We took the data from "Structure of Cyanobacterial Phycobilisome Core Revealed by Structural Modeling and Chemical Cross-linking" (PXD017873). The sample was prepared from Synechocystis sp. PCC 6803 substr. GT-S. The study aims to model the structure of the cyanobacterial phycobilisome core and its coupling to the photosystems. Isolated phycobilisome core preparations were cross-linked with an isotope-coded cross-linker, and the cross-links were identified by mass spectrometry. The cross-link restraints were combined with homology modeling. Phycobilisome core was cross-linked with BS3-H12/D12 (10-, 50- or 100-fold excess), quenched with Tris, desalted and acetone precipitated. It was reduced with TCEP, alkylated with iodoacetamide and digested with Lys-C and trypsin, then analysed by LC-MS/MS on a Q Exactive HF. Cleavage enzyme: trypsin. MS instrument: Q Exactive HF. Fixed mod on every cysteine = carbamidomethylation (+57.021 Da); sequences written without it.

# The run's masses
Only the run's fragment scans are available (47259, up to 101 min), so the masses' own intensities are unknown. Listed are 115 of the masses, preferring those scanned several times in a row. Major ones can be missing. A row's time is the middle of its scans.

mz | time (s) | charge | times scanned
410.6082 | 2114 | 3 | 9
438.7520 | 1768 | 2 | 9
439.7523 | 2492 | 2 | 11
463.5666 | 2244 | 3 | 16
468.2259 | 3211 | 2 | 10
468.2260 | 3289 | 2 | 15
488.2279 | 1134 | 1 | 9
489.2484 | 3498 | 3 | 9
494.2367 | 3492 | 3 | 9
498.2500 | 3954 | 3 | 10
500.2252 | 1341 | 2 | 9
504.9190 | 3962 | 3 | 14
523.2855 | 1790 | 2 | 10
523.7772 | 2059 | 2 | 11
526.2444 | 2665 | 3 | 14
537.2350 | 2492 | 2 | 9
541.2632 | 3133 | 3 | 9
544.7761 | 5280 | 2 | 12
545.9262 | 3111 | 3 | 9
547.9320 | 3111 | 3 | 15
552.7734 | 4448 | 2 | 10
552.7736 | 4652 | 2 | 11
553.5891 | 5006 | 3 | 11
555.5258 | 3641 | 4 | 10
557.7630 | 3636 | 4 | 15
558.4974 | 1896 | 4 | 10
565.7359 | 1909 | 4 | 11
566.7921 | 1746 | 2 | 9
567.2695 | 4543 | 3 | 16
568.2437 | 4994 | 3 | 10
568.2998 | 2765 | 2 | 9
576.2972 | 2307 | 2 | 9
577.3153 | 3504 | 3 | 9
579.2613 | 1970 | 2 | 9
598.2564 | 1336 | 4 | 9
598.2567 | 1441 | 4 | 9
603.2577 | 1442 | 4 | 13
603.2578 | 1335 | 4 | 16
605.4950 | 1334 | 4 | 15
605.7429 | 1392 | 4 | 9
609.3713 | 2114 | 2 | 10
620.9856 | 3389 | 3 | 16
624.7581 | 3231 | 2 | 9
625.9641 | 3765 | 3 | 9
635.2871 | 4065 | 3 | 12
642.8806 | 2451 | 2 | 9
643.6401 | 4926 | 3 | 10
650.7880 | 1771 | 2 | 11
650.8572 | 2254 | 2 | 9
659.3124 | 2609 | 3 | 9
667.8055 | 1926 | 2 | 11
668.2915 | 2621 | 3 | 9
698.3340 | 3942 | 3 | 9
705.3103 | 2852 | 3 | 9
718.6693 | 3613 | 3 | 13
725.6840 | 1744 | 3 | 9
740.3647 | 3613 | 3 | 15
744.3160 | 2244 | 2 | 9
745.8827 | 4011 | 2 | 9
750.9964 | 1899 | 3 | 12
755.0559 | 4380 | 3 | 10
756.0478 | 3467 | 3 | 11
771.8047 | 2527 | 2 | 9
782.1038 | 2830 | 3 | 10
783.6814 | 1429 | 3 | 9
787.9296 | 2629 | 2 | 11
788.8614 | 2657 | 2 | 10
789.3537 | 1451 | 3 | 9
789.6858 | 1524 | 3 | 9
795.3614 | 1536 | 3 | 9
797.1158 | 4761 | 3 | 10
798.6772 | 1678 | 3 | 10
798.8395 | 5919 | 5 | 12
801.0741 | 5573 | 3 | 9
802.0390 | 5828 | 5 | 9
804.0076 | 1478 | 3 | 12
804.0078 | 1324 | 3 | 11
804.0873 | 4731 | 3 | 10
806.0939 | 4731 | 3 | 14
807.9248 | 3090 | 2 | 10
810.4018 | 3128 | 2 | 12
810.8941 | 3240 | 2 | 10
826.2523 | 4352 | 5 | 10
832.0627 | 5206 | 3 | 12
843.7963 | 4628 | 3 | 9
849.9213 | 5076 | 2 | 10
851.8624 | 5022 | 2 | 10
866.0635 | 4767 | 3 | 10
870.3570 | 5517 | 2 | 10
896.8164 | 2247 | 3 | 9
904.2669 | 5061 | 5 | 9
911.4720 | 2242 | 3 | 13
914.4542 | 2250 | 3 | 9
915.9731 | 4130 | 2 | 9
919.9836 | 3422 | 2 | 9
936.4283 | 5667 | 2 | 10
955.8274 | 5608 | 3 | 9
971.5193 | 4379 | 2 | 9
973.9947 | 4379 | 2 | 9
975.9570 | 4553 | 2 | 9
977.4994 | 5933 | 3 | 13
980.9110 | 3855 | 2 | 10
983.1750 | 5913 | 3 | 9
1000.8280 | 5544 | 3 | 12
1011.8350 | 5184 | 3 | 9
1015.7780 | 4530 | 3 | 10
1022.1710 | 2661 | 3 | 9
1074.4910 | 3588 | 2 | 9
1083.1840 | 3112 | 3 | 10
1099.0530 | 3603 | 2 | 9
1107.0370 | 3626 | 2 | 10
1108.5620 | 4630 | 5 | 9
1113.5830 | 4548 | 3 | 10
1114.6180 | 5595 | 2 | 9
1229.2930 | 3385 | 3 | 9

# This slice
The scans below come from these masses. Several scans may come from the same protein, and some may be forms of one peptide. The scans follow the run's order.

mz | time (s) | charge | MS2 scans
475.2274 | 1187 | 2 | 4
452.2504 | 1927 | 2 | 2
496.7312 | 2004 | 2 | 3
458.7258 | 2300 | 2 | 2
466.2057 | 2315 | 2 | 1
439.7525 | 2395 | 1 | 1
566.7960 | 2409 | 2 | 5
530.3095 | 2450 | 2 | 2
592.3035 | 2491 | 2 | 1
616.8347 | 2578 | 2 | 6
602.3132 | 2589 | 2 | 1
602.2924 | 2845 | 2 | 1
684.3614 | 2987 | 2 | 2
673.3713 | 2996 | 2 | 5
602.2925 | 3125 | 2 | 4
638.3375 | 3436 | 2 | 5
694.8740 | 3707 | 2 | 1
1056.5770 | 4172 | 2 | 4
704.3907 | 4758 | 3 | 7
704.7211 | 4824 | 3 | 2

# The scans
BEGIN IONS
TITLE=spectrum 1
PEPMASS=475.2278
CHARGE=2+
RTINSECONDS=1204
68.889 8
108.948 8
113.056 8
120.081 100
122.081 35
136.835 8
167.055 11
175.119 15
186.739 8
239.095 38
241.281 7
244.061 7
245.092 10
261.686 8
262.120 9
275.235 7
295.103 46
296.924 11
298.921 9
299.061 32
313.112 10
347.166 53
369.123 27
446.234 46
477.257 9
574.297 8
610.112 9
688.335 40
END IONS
Leading candidate: FNNQVGDR
Confidence in the match: 0.99
Alternative assignments: n/a
Peak labels: y1+ = 175.119 | y3+ = 347.166 | y4+ = 446.234 | y5+ = 574.297 | y6+ = 688.335 | b2+ = 262.120 | b2-NH3+ = 245.092 | imm. F = 120.081

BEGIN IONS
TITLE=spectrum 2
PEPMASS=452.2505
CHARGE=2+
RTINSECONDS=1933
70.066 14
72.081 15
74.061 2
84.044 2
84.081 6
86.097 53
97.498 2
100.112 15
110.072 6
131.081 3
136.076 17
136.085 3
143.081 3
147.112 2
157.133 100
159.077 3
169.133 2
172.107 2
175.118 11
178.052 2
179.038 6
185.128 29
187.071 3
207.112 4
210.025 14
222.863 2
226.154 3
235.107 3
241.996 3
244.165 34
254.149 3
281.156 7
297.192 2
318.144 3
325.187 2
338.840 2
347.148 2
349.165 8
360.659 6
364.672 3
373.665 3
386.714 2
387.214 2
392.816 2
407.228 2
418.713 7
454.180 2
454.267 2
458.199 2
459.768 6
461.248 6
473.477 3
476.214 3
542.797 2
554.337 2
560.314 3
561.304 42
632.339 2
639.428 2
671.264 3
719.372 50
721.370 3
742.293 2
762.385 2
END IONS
Leading candidate: AISAPGYPK
Confidence in the match: 0.99
Alternative assignments: n/a
Peak labels: y1+ = 147.112 | y2+ = 244.165 | y3+ = 407.228 | y5+ = 561.304 | y5++ = 281.156 | y6+ = 632.339 | y7+ = 719.372 | b2+ = 185.128 | y2-H2O+ = 226.154 | b3-H2O+ = 254.149 | b4-H2O+ = 325.187 | a2+ = 157.133 | int(SA-CO) = 131.081 | int(SA) = 159.077 | int(PGY) = 318.144 | imm. P = 70.066 | imm. K-NH3 = 84.081 | imm. L/I = 86.097 | imm. Y = 136.076

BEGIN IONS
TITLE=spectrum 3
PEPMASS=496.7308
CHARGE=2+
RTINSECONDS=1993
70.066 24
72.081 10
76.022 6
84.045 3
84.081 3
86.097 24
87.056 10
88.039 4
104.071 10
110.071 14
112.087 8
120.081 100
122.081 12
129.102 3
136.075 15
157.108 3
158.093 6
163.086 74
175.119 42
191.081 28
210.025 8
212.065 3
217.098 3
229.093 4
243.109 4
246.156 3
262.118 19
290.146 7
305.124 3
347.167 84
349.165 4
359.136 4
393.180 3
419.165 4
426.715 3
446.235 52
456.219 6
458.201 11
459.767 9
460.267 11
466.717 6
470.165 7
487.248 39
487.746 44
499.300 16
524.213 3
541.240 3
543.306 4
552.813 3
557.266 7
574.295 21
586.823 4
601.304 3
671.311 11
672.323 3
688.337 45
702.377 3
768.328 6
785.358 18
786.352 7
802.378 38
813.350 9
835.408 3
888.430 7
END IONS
Compared with scan 1, this peptide measures about 43.01 Da heavier. Shared peaks include that scan's y1+, y3+, y4+, y5+ and y6+. Shifted by that mass: that scan's b2+ to 305.124.
Leading candidate: [Carbamyl]-FNNQVGDR
Confidence in the match: 0.90
Alternative assignments: n/a
Peak labels: y1+ = 175.119 | y2+ = 290.146 | y3+ = 347.167 | y4+ = 446.235 | y5+ = 574.295 | y6+ = 688.337 | y7+ = 802.378 | b1+ = 191.081 | b2+ = 305.124 | b3+ = 419.165 | y1-H2O+ = 157.108 | y1-NH3+ = 158.093 | y5-NH3+ = 557.266 | y6-NH3+ = 671.311 | y7-NH3+ = 785.358 | y7-NH3++ = 393.180 | a1+ = 163.086 | int(NN) = 229.093 | int(NQ) = 243.109 | int(NNQV) = 456.219 | imm. V = 72.081 | imm. Q-NH3 = 84.045 | imm. N = 87.056 | imm. D = 88.039 | imm. R-NH3 = 112.087 | imm. F = 120.081

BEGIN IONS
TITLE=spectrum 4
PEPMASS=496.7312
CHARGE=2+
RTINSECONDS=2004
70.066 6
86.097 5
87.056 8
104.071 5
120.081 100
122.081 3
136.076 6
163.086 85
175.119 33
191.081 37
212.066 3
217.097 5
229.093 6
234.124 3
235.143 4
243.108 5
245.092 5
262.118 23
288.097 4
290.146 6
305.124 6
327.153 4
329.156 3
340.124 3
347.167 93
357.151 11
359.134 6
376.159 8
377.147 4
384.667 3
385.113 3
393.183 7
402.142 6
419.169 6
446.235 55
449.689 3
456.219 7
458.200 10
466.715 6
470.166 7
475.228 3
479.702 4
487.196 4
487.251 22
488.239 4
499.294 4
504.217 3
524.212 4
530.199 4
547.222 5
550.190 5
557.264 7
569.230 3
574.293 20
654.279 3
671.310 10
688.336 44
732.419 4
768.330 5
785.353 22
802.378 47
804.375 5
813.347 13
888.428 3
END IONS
Same precursor as scan 3 and at about the same time. Shared peaks include that scan's b3+, y1+, y2+, y3+, y4+, y5+, y6+ and y7+.
Leading candidate: [Carbamyl]-FNNQVGDR
Confidence in the match: 0.85
Alternative assignments: none of these, 0.15
Peak labels: y1+ = 175.119 | y2+ = 290.146 | y3+ = 347.167 | y4+ = 446.235 | y5+ = 574.293 | y6+ = 688.336 | y7+ = 802.378 | b1+ = 191.081 | b2+ = 305.124 | b3+ = 419.169 | b4+ = 547.222 | y3-H2O+ = 329.156 | y5-NH3+ = 557.264 | y6-NH3+ = 671.310 | y7-NH3+ = 785.353 | y7-NH3++ = 393.183 | b2-NH3+ = 288.097 | b3-NH3+ = 402.142 | b4-NH3+ = 530.199 | a1+ = 163.086 | int(NN) = 229.093 | int(NQ) = 243.108 | int(NNQ) = 357.151 | int(NNQV) = 456.219 | imm. N = 87.056 | imm. F = 120.081

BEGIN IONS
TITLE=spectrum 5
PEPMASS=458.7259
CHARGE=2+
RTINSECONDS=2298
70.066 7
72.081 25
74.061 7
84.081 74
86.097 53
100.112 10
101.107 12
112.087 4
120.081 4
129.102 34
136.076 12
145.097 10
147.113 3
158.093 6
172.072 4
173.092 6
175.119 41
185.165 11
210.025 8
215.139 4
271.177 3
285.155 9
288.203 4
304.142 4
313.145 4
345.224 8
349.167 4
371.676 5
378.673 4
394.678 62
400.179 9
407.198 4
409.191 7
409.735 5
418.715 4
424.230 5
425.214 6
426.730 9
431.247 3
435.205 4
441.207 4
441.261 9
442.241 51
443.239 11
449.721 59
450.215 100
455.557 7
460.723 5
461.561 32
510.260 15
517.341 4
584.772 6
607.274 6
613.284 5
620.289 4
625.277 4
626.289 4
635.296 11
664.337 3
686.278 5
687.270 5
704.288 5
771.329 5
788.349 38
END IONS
Leading candidate: VIELNYK, carrying a calcium ion in place of two protons (+37.947 Da) at an undetermined site
Confidence in the match: 0.45
Alternative assignments: none of these, 0.55
Peak labels: y1+ = 147.113 | y5+ = 704.288 | y6++ = 409.191 | b5+ = 607.274 | y1-H2O+ = 129.102 | y3-NH3+ = 407.198 | y5-H2O+ = 686.278 | y5-NH3+ = 687.270 | y6-H2O++ = 400.179 | a2+ = 185.165 | parent-H2O++ = 449.721 | parent-NH3++ = 450.215 | imm. V = 72.081 | imm. K-NH3 = 84.081 | imm. L/I = 86.097 | imm. K = 101.107 | imm. Y = 136.076

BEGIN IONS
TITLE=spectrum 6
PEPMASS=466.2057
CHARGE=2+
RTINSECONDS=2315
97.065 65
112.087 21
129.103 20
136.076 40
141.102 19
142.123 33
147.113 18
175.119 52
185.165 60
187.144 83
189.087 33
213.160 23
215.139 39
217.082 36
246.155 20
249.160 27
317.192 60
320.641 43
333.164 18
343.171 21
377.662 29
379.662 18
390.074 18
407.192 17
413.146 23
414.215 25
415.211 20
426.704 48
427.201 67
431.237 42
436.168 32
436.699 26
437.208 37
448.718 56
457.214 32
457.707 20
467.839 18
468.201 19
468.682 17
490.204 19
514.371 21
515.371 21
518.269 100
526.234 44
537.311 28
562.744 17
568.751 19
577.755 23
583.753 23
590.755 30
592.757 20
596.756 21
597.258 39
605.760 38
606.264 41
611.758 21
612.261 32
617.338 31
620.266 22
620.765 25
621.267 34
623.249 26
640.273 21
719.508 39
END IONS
Leading candidate: no reliable match

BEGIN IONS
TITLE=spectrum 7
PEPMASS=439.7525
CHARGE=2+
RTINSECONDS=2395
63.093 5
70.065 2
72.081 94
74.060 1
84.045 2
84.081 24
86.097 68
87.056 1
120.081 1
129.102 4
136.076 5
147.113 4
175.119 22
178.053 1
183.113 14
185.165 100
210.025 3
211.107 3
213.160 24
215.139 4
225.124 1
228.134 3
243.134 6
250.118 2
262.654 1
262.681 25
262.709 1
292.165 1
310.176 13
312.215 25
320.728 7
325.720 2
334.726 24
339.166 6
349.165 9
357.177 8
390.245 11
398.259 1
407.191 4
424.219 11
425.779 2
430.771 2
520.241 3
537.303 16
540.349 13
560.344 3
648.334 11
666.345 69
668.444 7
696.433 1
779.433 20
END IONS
Leading candidate: VIELNYK
Confidence in the match: 0.99
Alternative assignments: n/a
Peak labels: y1+ = 147.113 | y2+ = 310.176 | y3+ = 424.219 | y4+ = 537.303 | y5+ = 666.345 | y6+ = 779.433 | b2+ = 213.160 | y1-H2O+ = 129.102 | y2-H2O+ = 292.165 | y3-NH3+ = 407.191 | y5-H2O+ = 648.334 | a2+ = 185.165 | int(IE-CO) = 215.139 | int(IE-H2O) = 225.124 | int(LN) = 228.134 | int(IE) = 243.134 | int(ELN-H2O) = 339.166 | int(ELN) = 357.177 | int(ELNY) = 520.241 | imm. V = 72.081 | imm. E-H2O = 84.045 | imm. K-NH3 = 84.081 | imm. L/I = 86.097 | imm. N = 87.056 | imm. Y = 136.076

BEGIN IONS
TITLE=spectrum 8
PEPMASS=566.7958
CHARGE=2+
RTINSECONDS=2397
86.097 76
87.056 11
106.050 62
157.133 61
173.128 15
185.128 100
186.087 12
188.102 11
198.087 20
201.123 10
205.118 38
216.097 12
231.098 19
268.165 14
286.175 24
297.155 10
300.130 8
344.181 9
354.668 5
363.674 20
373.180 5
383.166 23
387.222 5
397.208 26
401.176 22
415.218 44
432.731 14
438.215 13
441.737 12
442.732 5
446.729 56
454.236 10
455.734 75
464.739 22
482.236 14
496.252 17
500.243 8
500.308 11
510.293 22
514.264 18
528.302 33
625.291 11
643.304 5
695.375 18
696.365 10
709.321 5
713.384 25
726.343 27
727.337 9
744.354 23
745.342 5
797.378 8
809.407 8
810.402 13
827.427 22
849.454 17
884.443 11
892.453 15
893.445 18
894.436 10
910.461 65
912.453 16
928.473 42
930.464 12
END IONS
Leading candidate: LATELGQNTVS
Confidence in the match: 0.99
Alternative assignments: n/a
Peak labels: y1+ = 106.050 | y2+ = 205.118 | b2+ = 185.128 | b3+ = 286.175 | b4+ = 415.218 | b5+ = 528.302 | b7+ = 713.384 | b8+ = 827.427 | b9+ = 928.473 | b3-H2O+ = 268.165 | b4-H2O+ = 397.208 | b5-H2O+ = 510.293 | b7-H2O+ = 695.375 | b8-H2O+ = 809.407 | b8-NH3+ = 810.402 | b9-H2O+ = 910.461 | a2+ = 157.133 | a4+ = 387.222 | a5+ = 500.308 | int(TV-CO) = 173.128 | int(GQ) = 186.087 | int(NT-CO) = 188.102 | int(NT-H2O) = 198.087 | int(TV) = 201.123 | int(NT) = 216.097 | int(TE) = 231.098 | int(GQN) = 300.130 | int(TEL) = 344.181 | int(GQNT) = 401.176 | imm. L/I = 86.097 | imm. N = 87.056

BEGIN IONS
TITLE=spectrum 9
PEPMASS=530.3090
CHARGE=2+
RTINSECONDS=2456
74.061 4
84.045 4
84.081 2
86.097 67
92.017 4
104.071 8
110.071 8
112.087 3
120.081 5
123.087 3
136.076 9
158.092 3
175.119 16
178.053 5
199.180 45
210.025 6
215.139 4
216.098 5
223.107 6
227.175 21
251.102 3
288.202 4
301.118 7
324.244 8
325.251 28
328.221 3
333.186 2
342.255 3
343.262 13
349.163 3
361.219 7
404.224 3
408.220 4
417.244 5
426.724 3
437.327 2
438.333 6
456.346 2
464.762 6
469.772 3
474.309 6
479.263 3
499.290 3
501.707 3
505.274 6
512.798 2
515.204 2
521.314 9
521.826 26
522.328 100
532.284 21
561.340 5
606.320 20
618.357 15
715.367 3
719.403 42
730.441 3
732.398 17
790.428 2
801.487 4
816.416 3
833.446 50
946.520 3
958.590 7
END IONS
Leading candidate: LLTNGSISVR
Confidence in the match: 0.99
Alternative assignments: n/a
Peak labels: y1+ = 175.119 | y3+ = 361.219 | y5+ = 561.340 | y6+ = 618.357 | y7+ = 732.398 | y8+ = 833.446 | b2+ = 227.175 | b3+ = 328.221 | b5+ = 499.290 | y1-NH3+ = 158.092 | y7-NH3+ = 715.367 | y8-NH3+ = 816.416 | y8-H2O++ = 408.220 | y9-H2O++ = 464.762 | a2+ = 199.180 | int(LT) = 215.139 | int(TN) = 216.098 | imm. T = 74.061 | imm. L/I = 86.097 | imm. R-NH3 = 112.087

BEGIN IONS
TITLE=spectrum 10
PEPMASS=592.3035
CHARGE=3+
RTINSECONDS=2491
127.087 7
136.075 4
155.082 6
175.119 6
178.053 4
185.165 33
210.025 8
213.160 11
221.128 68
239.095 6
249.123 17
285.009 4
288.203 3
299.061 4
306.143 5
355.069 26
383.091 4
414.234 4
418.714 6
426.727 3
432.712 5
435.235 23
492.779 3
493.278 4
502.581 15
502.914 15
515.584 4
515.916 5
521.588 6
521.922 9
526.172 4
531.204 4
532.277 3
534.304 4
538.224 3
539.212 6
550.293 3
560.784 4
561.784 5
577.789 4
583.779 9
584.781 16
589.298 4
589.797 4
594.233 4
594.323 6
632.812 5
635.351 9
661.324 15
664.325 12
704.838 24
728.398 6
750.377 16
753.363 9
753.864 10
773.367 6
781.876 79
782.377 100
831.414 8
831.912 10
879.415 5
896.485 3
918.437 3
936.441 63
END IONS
Leading candidate: IVGPSGSNAGWAYRPSR
Confidence in the match: 0.99
Alternative assignments: n/a
Peak labels: y1+ = 175.119 | y9++ = 532.277 | y10++ = 589.298 | y11++ = 632.812 | y12++ = 661.324 | y13++ = 704.838 | y14++ = 753.363 | y14+++ = 502.581 | y15++ = 781.876 | y15+++ = 521.588 | y16++ = 831.414 | b2+ = 213.160 | y15-NH3++ = 773.367 | b6-H2O+ = 493.278 | a2+ = 185.165 | imm. Y = 136.075 | y14+++ isotope = 502.914 | y15+++ isotope = 521.922 | y10++ isotope = 589.797 | y14++ isotope = 753.864 | y15++ isotope = 782.377 | y16++ isotope = 831.912

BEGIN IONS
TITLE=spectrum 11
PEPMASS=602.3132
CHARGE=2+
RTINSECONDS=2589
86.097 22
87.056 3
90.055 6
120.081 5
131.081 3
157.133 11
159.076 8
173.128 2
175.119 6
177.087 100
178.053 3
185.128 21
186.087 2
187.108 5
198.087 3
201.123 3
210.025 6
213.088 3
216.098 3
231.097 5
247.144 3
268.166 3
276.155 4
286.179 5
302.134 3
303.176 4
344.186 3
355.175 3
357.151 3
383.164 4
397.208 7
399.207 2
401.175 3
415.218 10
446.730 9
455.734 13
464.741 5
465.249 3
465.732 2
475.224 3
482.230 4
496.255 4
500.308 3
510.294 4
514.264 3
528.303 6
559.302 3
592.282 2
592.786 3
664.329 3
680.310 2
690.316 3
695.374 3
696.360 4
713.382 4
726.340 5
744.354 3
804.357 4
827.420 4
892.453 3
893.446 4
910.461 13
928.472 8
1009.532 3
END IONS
Compared with scan 8, the neutral mass is about 71.03 Da heavier. Recurring here: that scan's b2+, b3+, b4+, b5+, b7+, b8+ and b9+. Shifted by that mass: that scan's y1+ to 177.087 (y2+ here), y2+ to 276.155 (y3+ here).
Leading candidate: LATELGQNTVSA
Confidence in the match: 0.99
Alternative assignments: n/a
Peak labels: y1+ = 90.055 | y2+ = 177.087 | y3+ = 276.155 | b2+ = 185.128 | b3+ = 286.179 | b4+ = 415.218 | b5+ = 528.303 | b7+ = 713.382 | b8+ = 827.420 | b9+ = 928.472 | y2-H2O+ = 159.076 | b3-H2O+ = 268.166 | b4-H2O+ = 397.208 | b5-H2O+ = 510.294 | b7-H2O+ = 695.374 | b7-NH3+ = 696.360 | b9-H2O+ = 910.461 | b10-H2O+ = 1009.532 | a2+ = 157.133 | a5+ = 500.308 | int(TV-CO) = 173.128 | int(GQ) = 186.087 | int(VS) = 187.108 | int(NT-H2O) = 198.087 | int(TV) = 201.123 | int(TE-H2O) = 213.088 | int(NT) = 216.098 | int(TE) = 231.097 | int(ATE) = 302.134 | int(GQNT) = 401.175 | imm. L/I = 86.097 | imm. N = 87.056

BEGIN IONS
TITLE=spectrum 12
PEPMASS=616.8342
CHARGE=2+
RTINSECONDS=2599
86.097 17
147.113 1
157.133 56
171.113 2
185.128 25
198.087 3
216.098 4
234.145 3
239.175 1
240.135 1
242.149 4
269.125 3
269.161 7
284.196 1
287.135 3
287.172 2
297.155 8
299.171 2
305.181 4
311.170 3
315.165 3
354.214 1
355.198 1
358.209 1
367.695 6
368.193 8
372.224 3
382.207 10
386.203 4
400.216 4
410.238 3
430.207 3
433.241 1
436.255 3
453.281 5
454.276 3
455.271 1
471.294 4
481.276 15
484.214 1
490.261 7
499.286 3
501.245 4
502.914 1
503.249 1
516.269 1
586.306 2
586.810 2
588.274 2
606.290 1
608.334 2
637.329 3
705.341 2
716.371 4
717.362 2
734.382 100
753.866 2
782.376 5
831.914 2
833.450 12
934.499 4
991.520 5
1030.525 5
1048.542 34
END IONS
Leading candidate: ALGGTVPFGQASK
Confidence in the match: 0.99
Alternative assignments: n/a
Peak labels: y1+ = 147.113 | y2+ = 234.145 | y3+ = 305.181 | y4+ = 433.241 | y5+ = 490.261 | y6+ = 637.329 | y7+ = 734.382 | y7++ = 367.695 | y8+ = 833.450 | y9+ = 934.499 | y10+ = 991.520 | y11+ = 1048.542 | b2+ = 185.128 | b3+ = 242.149 | b4+ = 299.171 | b5+ = 400.216 | b6+ = 499.286 | y3-H2O+ = 287.172 | y7-H2O+ = 716.371 | y7-NH3+ = 717.362 | y11-H2O+ = 1030.525 | b5-H2O+ = 382.207 | b6-H2O+ = 481.276 | a2+ = 157.133 | a5+ = 372.224 | a6+ = 471.294 | int(LG) = 171.113 | int(GGT-H2O) = 198.087 | int(GGT) = 216.098 | int(QAS-H2O) = 269.125 | int(QAS) = 287.135 | int(GGTV) = 315.165 | int(GTVP) = 355.198 | int(PFGQ) = 430.207 | int(PFGQA) = 501.245 | int(PFGQAS) = 588.274 | imm. L/I = 86.097

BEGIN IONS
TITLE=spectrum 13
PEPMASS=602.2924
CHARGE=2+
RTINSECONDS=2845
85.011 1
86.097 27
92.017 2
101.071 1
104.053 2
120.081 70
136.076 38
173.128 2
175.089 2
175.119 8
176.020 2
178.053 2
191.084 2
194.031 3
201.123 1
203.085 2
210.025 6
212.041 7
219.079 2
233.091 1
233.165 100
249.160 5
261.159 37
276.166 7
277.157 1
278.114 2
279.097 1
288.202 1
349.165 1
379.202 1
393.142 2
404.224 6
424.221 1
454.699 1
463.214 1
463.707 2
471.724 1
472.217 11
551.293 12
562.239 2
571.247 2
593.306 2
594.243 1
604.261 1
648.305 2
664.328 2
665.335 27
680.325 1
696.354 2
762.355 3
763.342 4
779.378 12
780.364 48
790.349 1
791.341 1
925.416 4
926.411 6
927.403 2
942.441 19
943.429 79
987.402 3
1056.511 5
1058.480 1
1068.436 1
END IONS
Leading candidate: FLYN[Deamidated]NFQTR
Confidence in the match: 0.99
Alternative assignments: n/a
Peak labels: y1+ = 175.119 | y2+ = 276.166 | y3+ = 404.224 | y4+ = 551.293 | y5+ = 665.335 | y6+ = 780.364 | y7+ = 943.429 | y7++ = 472.217 | y8+ = 1056.511 | b2+ = 261.159 | b3+ = 424.221 | y5-NH3+ = 648.305 | y6-H2O+ = 762.355 | y6-NH3+ = 763.342 | y7-H2O+ = 925.416 | y7-H2O++ = 463.214 | y7-NH3++ = 463.707 | a2+ = 233.165 | int(LY-CO) = 249.160 | int(LY) = 277.157 | int(YN[Deamidated]) = 279.097 | int(YN[Deamidated]N) = 393.142 | imm. L/I = 86.097 | imm. Q = 101.071 | imm. F = 120.081 | imm. Y = 136.076

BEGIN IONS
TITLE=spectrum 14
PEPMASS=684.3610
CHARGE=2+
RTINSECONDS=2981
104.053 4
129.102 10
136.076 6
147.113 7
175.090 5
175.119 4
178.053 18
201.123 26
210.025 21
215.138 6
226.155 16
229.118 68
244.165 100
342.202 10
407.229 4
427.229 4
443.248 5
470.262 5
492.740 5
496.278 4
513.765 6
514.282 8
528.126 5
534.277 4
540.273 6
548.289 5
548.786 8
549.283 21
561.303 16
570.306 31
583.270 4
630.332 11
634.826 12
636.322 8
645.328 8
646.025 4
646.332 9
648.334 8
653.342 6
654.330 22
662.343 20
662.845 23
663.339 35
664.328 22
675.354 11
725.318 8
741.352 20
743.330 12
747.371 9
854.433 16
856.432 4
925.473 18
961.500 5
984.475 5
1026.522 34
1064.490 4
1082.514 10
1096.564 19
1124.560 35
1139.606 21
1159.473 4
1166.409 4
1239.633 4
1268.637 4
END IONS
Leading candidate: no peptide assigned

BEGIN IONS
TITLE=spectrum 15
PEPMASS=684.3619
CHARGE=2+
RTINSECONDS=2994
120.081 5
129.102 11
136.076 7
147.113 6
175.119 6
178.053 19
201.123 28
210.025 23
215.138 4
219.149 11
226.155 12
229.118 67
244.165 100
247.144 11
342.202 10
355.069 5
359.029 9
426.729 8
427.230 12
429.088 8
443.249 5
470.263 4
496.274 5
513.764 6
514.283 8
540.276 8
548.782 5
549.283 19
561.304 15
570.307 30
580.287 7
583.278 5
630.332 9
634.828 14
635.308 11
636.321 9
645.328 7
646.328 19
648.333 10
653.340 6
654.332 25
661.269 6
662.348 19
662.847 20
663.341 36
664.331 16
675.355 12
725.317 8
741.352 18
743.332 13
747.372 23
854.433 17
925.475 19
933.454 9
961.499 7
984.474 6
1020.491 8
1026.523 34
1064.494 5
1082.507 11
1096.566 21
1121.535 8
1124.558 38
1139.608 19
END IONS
Leading candidate: no peptide assigned

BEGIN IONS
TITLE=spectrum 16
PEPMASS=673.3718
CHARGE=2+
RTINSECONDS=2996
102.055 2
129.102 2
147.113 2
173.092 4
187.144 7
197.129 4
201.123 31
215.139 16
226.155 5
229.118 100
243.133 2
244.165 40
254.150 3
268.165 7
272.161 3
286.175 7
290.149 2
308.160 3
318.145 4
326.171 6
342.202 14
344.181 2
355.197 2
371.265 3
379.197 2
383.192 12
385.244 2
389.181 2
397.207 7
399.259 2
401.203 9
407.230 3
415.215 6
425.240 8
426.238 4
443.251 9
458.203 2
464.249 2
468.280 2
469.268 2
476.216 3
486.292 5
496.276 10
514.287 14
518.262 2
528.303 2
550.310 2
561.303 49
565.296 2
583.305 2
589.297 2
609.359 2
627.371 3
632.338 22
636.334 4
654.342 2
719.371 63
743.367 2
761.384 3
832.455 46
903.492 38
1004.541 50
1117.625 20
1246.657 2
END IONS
Compared with scan 2, this peptide measures about 442.24 Da heavier. Recurring here: that scan's y1+, y2+, y3+, y5+, y6+ and y7+. Shifted by that mass: that scan's b2+ to 627.371 (b6+ here).
Leading candidate: VEITAISAPGYPK
Confidence in the match: 0.99
Alternative assignments: n/a
Peak labels: y1+ = 147.113 | y2+ = 244.165 | y3+ = 407.230 | y4+ = 464.249 | y5+ = 561.303 | y6+ = 632.338 | y7+ = 719.371 | y8+ = 832.455 | y9+ = 903.492 | y10+ = 1004.541 | y11+ = 1117.625 | y12+ = 1246.657 | b2+ = 229.118 | b3+ = 342.202 | b4+ = 443.251 | b5+ = 514.287 | b6+ = 627.371 | y1-H2O+ = 129.102 | y2-H2O+ = 226.155 | y6-NH3++ = 308.160 | y11-H2O++ = 550.310 | b4-H2O+ = 425.240 | b5-H2O+ = 496.276 | b6-H2O+ = 609.359 | a2+ = 201.123 | a5+ = 486.292 | int(TA) = 173.092 | int(IT-CO) = 187.144 | int(IT-H2O) = 197.129 | int(IT) = 215.139 | int(EI) = 243.133 | int(AIS-H2O) = 254.150 | int(ITA-H2O) = 268.165 | int(AIS) = 272.161 | int(ITA) = 286.175 | int(PGY) = 318.145 | int(EIT-H2O) = 326.171 | int(EIT) = 344.181 | int(APGY) = 389.181 | int(ITAI) = 399.259 | int(EITA) = 415.215 | imm. E = 102.055

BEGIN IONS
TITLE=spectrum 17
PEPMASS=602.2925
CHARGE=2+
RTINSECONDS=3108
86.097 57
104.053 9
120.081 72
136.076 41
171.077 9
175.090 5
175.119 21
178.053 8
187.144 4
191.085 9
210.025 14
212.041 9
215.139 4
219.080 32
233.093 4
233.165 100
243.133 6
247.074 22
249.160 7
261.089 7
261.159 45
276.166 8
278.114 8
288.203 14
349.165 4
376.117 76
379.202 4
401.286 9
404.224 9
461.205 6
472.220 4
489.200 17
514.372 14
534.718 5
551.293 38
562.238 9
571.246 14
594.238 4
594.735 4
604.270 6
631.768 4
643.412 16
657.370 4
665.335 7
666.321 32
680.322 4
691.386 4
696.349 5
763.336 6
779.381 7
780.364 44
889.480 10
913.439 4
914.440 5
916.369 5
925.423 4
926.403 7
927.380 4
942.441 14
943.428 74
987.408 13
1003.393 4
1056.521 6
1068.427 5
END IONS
The same precursor as scan 13, but 4 min later. A modification may sit on another residue here, which would move the fragments between the two sites. The peaks in common include scan 13's y1+, y2+, y3+, y4+, y6+, y7+, y7++ and y8+.
Leading candidate: FLYNN[Deamidated]FQTR
Confidence in the match: 0.95
Alternative assignments: n/a
Peak labels: y1+ = 175.119 | y2+ = 276.166 | y3+ = 404.224 | y4+ = 551.293 | y5+ = 666.321 | y6+ = 780.364 | y7+ = 943.428 | y7++ = 472.220 | y8+ = 1056.521 | b2+ = 261.159 | y6-NH3+ = 763.336 | y7-H2O+ = 925.423 | y7-NH3+ = 926.403 | a2+ = 233.165 | int(YN) = 278.114 | imm. L/I = 86.097 | imm. F = 120.081 | imm. Y = 136.076

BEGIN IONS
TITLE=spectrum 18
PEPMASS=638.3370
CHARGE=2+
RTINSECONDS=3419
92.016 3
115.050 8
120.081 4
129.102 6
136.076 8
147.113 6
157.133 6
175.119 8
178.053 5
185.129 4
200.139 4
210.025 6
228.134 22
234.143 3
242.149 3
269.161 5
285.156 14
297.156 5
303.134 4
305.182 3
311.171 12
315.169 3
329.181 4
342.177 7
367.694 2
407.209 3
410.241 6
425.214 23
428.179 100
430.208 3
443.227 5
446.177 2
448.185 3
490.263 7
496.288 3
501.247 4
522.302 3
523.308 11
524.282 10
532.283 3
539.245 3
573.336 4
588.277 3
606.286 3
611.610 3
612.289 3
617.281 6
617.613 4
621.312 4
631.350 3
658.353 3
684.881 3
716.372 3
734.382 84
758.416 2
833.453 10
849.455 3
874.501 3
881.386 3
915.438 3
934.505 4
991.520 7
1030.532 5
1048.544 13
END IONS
Relative to scan 12, this peptide measures about 43.01 Da heavier. Recurring here: scan 12's y3+, y5+, y7+, y7++, y8+, y9+, y10+ and y11+. Moved by the same mass: that scan's b2+ to 228.134, b3+ to 285.156, b4+ to 342.177, b5+ to 443.227.
Leading candidate: [Carbamyl]-ALGGTVPFGQASK
Confidence in the match: 0.85
Alternative assignments: none of these, 0.15
Peak labels: y1+ = 147.113 | y2+ = 234.143 | y3+ = 305.182 | y5+ = 490.263 | y7+ = 734.382 | y7++ = 367.694 | y8+ = 833.453 | y9+ = 934.505 | y10+ = 991.520 | y11+ = 1048.544 | b1+ = 115.050 | b2+ = 228.134 | b3+ = 285.156 | b4+ = 342.177 | b5+ = 443.227 | y1-H2O+ = 129.102 | y7-H2O+ = 716.372 | y11-H2O+ = 1030.532 | b5-H2O+ = 425.214 | b6-H2O+ = 524.282 | a2+ = 200.139 | int(GGTV) = 315.169 | int(LGGT) = 329.181 | int(PFGQ) = 430.208 | int(PFGQA) = 501.247 | int(PFGQAS) = 588.277 | imm. F = 120.081

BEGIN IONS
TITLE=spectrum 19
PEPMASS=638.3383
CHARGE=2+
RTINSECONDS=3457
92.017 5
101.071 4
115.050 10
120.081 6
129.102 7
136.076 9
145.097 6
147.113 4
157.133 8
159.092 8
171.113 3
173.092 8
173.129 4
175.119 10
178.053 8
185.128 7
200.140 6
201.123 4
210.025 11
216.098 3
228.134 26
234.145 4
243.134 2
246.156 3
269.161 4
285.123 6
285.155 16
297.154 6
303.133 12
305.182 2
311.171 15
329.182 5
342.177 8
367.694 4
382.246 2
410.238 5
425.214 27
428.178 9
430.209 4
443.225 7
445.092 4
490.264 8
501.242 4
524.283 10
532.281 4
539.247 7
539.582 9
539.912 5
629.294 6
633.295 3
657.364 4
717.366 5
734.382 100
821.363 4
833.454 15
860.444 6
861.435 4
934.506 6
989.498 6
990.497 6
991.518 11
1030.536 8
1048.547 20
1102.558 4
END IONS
Same precursor as scan 18. Recurring here: that scan's y3+, y5+, y7+, y7++, y8+, y9+, y10+ and y11+.
Leading candidate: [Carbamyl]-ALGGTVPFGQASK
Confidence in the match: 0.85
Alternative assignments: none of these, 0.15
Peak labels: y1+ = 147.113 | y2+ = 234.145 | y3+ = 305.182 | y5+ = 490.264 | y7+ = 734.382 | y7++ = 367.694 | y8+ = 833.454 | y9+ = 934.506 | y10+ = 991.518 | y11+ = 1048.547 | b1+ = 115.050 | b2+ = 228.134 | b3+ = 285.155 | b4+ = 342.177 | b5+ = 443.225 | y1-H2O+ = 129.102 | y11-H2O+ = 1030.536 | b5-H2O+ = 425.214 | b6-H2O+ = 524.283 | a2+ = 200.140 | int(LG) = 171.113 | int(TV-CO) = 173.129 | int(TV) = 201.123 | int(GGT) = 216.098 | int(LGGT) = 329.182 | int(PFGQ) = 430.209 | int(PFGQA) = 501.242 | imm. Q = 101.071 | imm. F = 120.081

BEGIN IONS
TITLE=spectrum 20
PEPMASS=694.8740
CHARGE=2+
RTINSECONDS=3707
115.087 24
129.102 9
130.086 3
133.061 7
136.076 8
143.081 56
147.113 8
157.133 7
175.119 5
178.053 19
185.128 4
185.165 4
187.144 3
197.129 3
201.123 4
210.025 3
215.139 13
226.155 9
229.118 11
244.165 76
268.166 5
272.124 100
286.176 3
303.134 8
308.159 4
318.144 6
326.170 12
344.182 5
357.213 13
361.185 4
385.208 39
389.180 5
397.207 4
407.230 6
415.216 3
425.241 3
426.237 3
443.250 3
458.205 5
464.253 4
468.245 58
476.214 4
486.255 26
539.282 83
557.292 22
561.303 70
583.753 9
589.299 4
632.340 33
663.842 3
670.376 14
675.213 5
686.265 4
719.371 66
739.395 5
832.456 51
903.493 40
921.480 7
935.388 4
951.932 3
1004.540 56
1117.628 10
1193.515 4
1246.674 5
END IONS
Compared with scan 16, the neutral mass is about 43.00 Da heavier. Shared peaks include scan 16's y5+, y6+, y7+, y8+, y9+, y10+, y11+ and y12+. Shifted by that mass: that scan's b2+ to 272.124, b3+ to 385.208, b4+ to 486.255, b5+ to 557.292, b6+ to 670.376.
Leading candidate: [Carbamyl]-VEITAISAPGYPK
Confidence in the match: 0.90
Alternative assignments: n/a
Peak labels: y1+ = 147.113 | y2+ = 244.165 | y3+ = 407.230 | y4+ = 464.253 | y5+ = 561.303 | y6+ = 632.340 | y7+ = 719.371 | y8+ = 832.456 | y9+ = 903.493 | y10+ = 1004.540 | y11+ = 1117.628 | y12+ = 1246.674 | b1+ = 143.081 | b2+ = 272.124 | b3+ = 385.208 | b4+ = 486.255 | b5+ = 557.292 | b6+ = 670.376 | y1-H2O+ = 129.102 | y1-NH3+ = 130.086 | y2-H2O+ = 226.155 | y6-NH3++ = 308.159 | b4-H2O+ = 468.245 | b5-H2O+ = 539.282 | b7-H2O+ = 739.395 | a1+ = 115.087 | a3+ = 357.213 | int(AI-CO) = 157.133 | int(AI) = 185.128 | int(IT-CO) = 187.144 | int(IT-H2O) = 197.129 | int(IS) = 201.123 | int(IT) = 215.139 | int(ITA-H2O) = 268.166 | int(ITA) = 286.176 | int(PGY) = 318.144 | int(EIT-H2O) = 326.170 | int(EIT) = 344.182 | int(APGY) = 389.180 | int(EITA) = 415.216 | imm. Y = 136.076

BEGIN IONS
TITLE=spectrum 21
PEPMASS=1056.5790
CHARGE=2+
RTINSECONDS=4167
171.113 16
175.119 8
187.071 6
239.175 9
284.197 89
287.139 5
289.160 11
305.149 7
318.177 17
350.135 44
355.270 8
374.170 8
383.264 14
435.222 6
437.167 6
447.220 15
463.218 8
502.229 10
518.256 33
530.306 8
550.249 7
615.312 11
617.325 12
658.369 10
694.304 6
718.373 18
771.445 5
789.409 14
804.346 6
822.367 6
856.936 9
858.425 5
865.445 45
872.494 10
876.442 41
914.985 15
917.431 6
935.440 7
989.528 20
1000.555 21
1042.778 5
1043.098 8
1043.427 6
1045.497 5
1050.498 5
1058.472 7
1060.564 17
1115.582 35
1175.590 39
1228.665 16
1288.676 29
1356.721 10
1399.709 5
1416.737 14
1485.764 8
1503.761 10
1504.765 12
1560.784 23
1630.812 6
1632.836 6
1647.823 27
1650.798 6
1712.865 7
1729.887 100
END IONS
Leading candidate: AVIVPFEQLN[Deamidated]QTLQQINR
Confidence in the match: 0.98
Alternative assignments: n/a
Peak labels: y1+ = 175.119 | y2+ = 289.160 | y4+ = 530.306 | y5+ = 658.369 | y6+ = 771.445 | y7+ = 872.494 | y8+ = 1000.555 | y9+ = 1115.582 | y10+ = 1228.665 | y11+ = 1356.721 | y12+ = 1485.764 | y13+ = 1632.836 | y14+ = 1729.887 | y14++ = 865.445 | y15++ = 914.985 | b2+ = 171.113 | b3+ = 284.197 | b4+ = 383.264 | y14-NH3+ = 1712.865 | y14-NH3++ = 856.936 | a4+ = 355.270 | int(PFE) = 374.170 | int(PFEQ) = 502.229 | int(PFEQL) = 615.312

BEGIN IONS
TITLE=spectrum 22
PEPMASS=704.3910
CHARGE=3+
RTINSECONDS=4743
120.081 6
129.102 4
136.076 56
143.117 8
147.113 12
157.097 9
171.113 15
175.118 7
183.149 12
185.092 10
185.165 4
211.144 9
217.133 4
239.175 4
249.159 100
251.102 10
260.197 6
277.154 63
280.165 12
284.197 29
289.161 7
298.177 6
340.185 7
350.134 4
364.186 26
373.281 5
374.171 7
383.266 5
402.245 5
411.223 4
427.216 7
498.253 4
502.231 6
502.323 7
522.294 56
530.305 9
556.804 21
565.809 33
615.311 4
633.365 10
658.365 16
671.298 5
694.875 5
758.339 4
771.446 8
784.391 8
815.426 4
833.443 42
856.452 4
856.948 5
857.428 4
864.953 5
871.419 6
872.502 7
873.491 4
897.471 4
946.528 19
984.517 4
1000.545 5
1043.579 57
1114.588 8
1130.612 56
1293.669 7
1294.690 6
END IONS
Compared with scan 21, the neutral mass is about 0.99 Da lighter. The peaks in common include scan 21's b4+, y1+, y2+, y4+, y5+, y6+, y7+ and y8+. Moved by the same mass, divided by the ion's charge: that scan's y9+ to 1114.588, y14++ to 864.953.
Leading candidate: AVIVPFEQLNQTLQQINR
Confidence in the match: 0.99
Alternative assignments: n/a
Peak labels: y1+ = 175.118 | y2+ = 289.161 | y3+ = 402.245 | y4+ = 530.305 | y5+ = 658.365 | y6+ = 771.446 | y7+ = 872.502 | y8+ = 1000.545 | y9+ = 1114.588 | y14++ = 864.953 | b2+ = 171.113 | b3+ = 284.197 | b4+ = 383.266 | a2+ = 143.117 | imm. F = 120.081
Apparently also in the isolation window: LYSPLEAMELLK [z=2] - y1+ = 147.113 | y2+ = 260.197 | b2+ = 277.154 | b3+ = 364.186 | y3+ = 373.281 | y4+ = 502.323 | y5+ = 633.365 | y7+ = 833.443 | y8+ = 946.528 | y9+ = 1043.579 | y10+ = 1130.612 | y11+ = 1293.669

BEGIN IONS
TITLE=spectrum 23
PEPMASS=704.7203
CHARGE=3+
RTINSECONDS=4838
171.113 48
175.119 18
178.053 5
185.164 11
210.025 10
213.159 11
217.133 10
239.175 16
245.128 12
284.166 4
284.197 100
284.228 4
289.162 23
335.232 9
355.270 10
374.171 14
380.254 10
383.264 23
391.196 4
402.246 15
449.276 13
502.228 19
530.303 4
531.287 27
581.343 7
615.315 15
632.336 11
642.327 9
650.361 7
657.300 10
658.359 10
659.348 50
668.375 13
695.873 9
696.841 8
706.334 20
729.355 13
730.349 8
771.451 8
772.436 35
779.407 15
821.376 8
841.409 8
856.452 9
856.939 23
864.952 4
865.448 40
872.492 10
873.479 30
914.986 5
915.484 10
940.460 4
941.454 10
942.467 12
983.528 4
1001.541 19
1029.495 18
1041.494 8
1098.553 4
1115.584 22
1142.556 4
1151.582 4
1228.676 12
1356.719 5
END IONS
The same neutral mass as scan 21, at another charge, but 11 min later. A modification may sit on another residue here, which would move the fragments between the two sites. Recurring here: scan 21's b4+, y1+, y2+, y9+, y10+, y11+, y14++ and y15++.
Leading candidate: AVIVPFEQLNQTLQQ[Deamidated]INR
Confidence in the match: 0.85
Alternative assignments: AVIVPFEQLNQTLQ[Deamidated]QINR, 0.15
The peaks do not settle the modification site.
Peak labels (best match): y1+ = 175.119 | y2+ = 289.162 | y3+ = 402.246 | y4+ = 531.287 | y5+ = 659.348 | y6+ = 772.436 | y7+ = 873.479 | y8+ = 1001.541 | y9+ = 1115.584 | y10+ = 1228.676 | y11+ = 1356.719 | y14++ = 865.448 | y15++ = 914.986 | b2+ = 171.113 | b3+ = 284.197 | b4+ = 383.264 | y5-NH3+ = 642.327 | y7-NH3+ = 856.452 | y8-H2O+ = 983.528 | y9-NH3+ = 1098.553 | y14-NH3++ = 856.939 | a4+ = 355.270 | int(VI-CO) = 185.164 | int(VI) = 213.159 | int(PF-CO) = 217.133 | int(PF) = 245.128 | int(PFE) = 374.171 | int(PFEQ) = 502.228 | int(PFEQL) = 615.315 | int(PFEQLN) = 729.355 | y15++ isotope = 915.484

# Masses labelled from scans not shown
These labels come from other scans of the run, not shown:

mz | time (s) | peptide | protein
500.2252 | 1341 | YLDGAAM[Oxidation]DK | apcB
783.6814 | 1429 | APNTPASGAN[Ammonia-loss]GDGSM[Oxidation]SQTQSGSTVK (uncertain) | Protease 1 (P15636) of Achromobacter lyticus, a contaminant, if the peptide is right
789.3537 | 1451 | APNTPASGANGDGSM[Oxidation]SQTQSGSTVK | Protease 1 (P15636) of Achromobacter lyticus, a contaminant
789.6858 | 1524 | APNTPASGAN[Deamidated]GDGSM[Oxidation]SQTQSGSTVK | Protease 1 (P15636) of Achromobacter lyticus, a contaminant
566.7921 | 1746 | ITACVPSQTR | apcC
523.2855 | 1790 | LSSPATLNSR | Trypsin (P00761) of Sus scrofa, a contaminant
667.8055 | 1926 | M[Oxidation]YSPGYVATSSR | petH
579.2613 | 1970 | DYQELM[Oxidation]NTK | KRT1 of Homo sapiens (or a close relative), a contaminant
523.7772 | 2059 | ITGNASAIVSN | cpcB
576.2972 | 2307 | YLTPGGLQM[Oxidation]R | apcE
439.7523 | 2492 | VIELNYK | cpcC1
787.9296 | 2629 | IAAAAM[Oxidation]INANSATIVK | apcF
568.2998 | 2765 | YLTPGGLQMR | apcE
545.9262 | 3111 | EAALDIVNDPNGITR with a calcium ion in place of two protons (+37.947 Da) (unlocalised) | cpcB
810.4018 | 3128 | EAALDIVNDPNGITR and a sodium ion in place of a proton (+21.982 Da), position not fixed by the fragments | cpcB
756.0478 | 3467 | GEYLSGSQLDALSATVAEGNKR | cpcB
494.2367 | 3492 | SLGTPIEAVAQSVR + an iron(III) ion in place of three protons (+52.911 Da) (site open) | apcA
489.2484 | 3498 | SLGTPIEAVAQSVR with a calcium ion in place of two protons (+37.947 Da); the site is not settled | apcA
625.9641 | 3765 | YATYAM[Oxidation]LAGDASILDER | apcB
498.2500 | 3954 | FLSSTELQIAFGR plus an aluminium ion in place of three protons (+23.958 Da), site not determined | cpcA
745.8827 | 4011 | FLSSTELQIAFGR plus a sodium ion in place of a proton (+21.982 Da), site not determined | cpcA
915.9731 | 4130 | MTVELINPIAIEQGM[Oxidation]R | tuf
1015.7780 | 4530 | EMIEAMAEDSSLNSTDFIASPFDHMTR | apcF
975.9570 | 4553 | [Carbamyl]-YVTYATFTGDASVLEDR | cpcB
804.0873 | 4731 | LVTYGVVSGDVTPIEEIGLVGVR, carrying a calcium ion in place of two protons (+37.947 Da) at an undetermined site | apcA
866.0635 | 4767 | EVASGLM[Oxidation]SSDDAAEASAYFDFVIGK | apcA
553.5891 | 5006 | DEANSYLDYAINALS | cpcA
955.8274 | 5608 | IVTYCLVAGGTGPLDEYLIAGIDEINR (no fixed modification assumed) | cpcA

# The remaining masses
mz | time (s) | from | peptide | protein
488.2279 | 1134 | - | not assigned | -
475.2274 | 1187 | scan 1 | FNNQVGDR | cpcC1
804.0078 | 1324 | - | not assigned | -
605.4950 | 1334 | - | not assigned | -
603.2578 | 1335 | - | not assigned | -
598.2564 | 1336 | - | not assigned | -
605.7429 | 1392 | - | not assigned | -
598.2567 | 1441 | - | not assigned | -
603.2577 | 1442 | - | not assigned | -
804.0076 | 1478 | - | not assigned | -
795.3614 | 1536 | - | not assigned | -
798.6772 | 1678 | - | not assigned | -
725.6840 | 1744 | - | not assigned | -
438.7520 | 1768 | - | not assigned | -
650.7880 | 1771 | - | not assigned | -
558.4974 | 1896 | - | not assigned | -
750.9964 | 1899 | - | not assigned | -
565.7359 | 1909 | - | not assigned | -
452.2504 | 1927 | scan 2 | AISAPGYPK | cpcC1
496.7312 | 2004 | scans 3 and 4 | [Carbamyl]-FNNQVGDR | cpcC1
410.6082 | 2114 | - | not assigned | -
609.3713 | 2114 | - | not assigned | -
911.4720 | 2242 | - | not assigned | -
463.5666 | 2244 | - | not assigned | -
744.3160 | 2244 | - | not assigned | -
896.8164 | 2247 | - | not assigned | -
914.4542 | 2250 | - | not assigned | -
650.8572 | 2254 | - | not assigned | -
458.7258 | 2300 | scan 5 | VIELNYK, carrying a calcium ion in place of two protons (+37.947 Da) at an undetermined site (only a guess) | cpcC1, if the peptide is right
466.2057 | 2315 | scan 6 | not assigned | -
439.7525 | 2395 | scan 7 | VIELNYK | cpcC1
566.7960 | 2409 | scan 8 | LATELGQNTVS | cpcC1
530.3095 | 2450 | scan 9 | LLTNGSISVR | cpcC1
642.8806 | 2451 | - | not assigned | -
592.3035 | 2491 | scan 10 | IVGPSGSNAGWAYRPSR | cpcC1
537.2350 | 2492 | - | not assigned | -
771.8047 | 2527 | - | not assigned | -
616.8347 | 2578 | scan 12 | ALGGTVPFGQASK | cpcC1
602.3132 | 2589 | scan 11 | LATELGQNTVSA | cpcC1
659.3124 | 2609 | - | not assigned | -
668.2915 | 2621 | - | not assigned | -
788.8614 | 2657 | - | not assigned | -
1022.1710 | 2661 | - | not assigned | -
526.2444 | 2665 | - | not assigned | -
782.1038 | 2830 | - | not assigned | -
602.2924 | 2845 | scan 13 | FLYN[Deamidated]NFQTR | cpcC1
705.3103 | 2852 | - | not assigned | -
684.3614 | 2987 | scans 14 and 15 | not assigned | -
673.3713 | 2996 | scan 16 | VEITAISAPGYPK | cpcC1
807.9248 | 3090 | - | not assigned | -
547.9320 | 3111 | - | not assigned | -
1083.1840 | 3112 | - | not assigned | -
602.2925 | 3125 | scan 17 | FLYNN[Deamidated]FQTR | cpcC1
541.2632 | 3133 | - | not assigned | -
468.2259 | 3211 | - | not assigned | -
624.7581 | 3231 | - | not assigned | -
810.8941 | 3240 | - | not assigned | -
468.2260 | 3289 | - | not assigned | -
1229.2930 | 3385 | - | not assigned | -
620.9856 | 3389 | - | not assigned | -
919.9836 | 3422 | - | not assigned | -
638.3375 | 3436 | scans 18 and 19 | [Carbamyl]-ALGGTVPFGQASK | cpcC1
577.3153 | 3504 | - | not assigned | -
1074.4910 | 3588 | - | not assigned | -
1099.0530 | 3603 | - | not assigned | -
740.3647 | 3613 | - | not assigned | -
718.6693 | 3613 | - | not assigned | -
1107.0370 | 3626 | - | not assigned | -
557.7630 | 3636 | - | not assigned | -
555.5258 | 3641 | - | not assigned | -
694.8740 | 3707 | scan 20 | [Carbamyl]-VEITAISAPGYPK | cpcC1
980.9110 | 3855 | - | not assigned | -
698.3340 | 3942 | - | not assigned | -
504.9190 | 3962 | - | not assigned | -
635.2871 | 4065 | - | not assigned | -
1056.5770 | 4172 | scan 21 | AVIVPFEQLN[Deamidated]QTLQQINR | cpcC1
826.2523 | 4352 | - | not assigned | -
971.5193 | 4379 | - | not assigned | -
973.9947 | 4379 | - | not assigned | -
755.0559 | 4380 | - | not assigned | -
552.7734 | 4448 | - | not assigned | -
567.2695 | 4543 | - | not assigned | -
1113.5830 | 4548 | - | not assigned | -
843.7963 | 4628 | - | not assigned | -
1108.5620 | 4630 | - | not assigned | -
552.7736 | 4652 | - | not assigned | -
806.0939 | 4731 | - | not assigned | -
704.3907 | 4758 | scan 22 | AVIVPFEQLNQTLQQINR | cpcC1
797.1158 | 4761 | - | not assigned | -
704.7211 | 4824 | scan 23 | AVIVPFEQLNQTLQQ[Deamidated]INR (site uncertain) | cpcC1
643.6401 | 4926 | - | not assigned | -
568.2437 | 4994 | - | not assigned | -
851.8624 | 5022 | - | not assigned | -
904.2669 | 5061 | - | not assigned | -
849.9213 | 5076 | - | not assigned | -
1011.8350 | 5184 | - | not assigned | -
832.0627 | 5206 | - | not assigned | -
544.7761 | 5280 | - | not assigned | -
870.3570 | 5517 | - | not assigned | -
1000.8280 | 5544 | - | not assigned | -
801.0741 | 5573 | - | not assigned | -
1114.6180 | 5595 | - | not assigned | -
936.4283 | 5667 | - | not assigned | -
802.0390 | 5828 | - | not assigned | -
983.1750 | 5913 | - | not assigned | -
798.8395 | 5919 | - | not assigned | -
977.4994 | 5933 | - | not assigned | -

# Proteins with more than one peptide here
- Scans 1, 2, 3, 4, 7, 8, 9, 10, 11, 12, 13, 16, 17, 18, 19, 20, 21, 22 and 23: 11 peptides of Phycobilisome 32.1 kDa linker polypeptide, phycocyanin-associated, rod 1 (cpcC1, P73203). These scans cover residues 61-70, 86-101, 153-160, 189-217, 225-237, 241-253 and 260-277 of its 291 residues. Scan 5 may belong here too.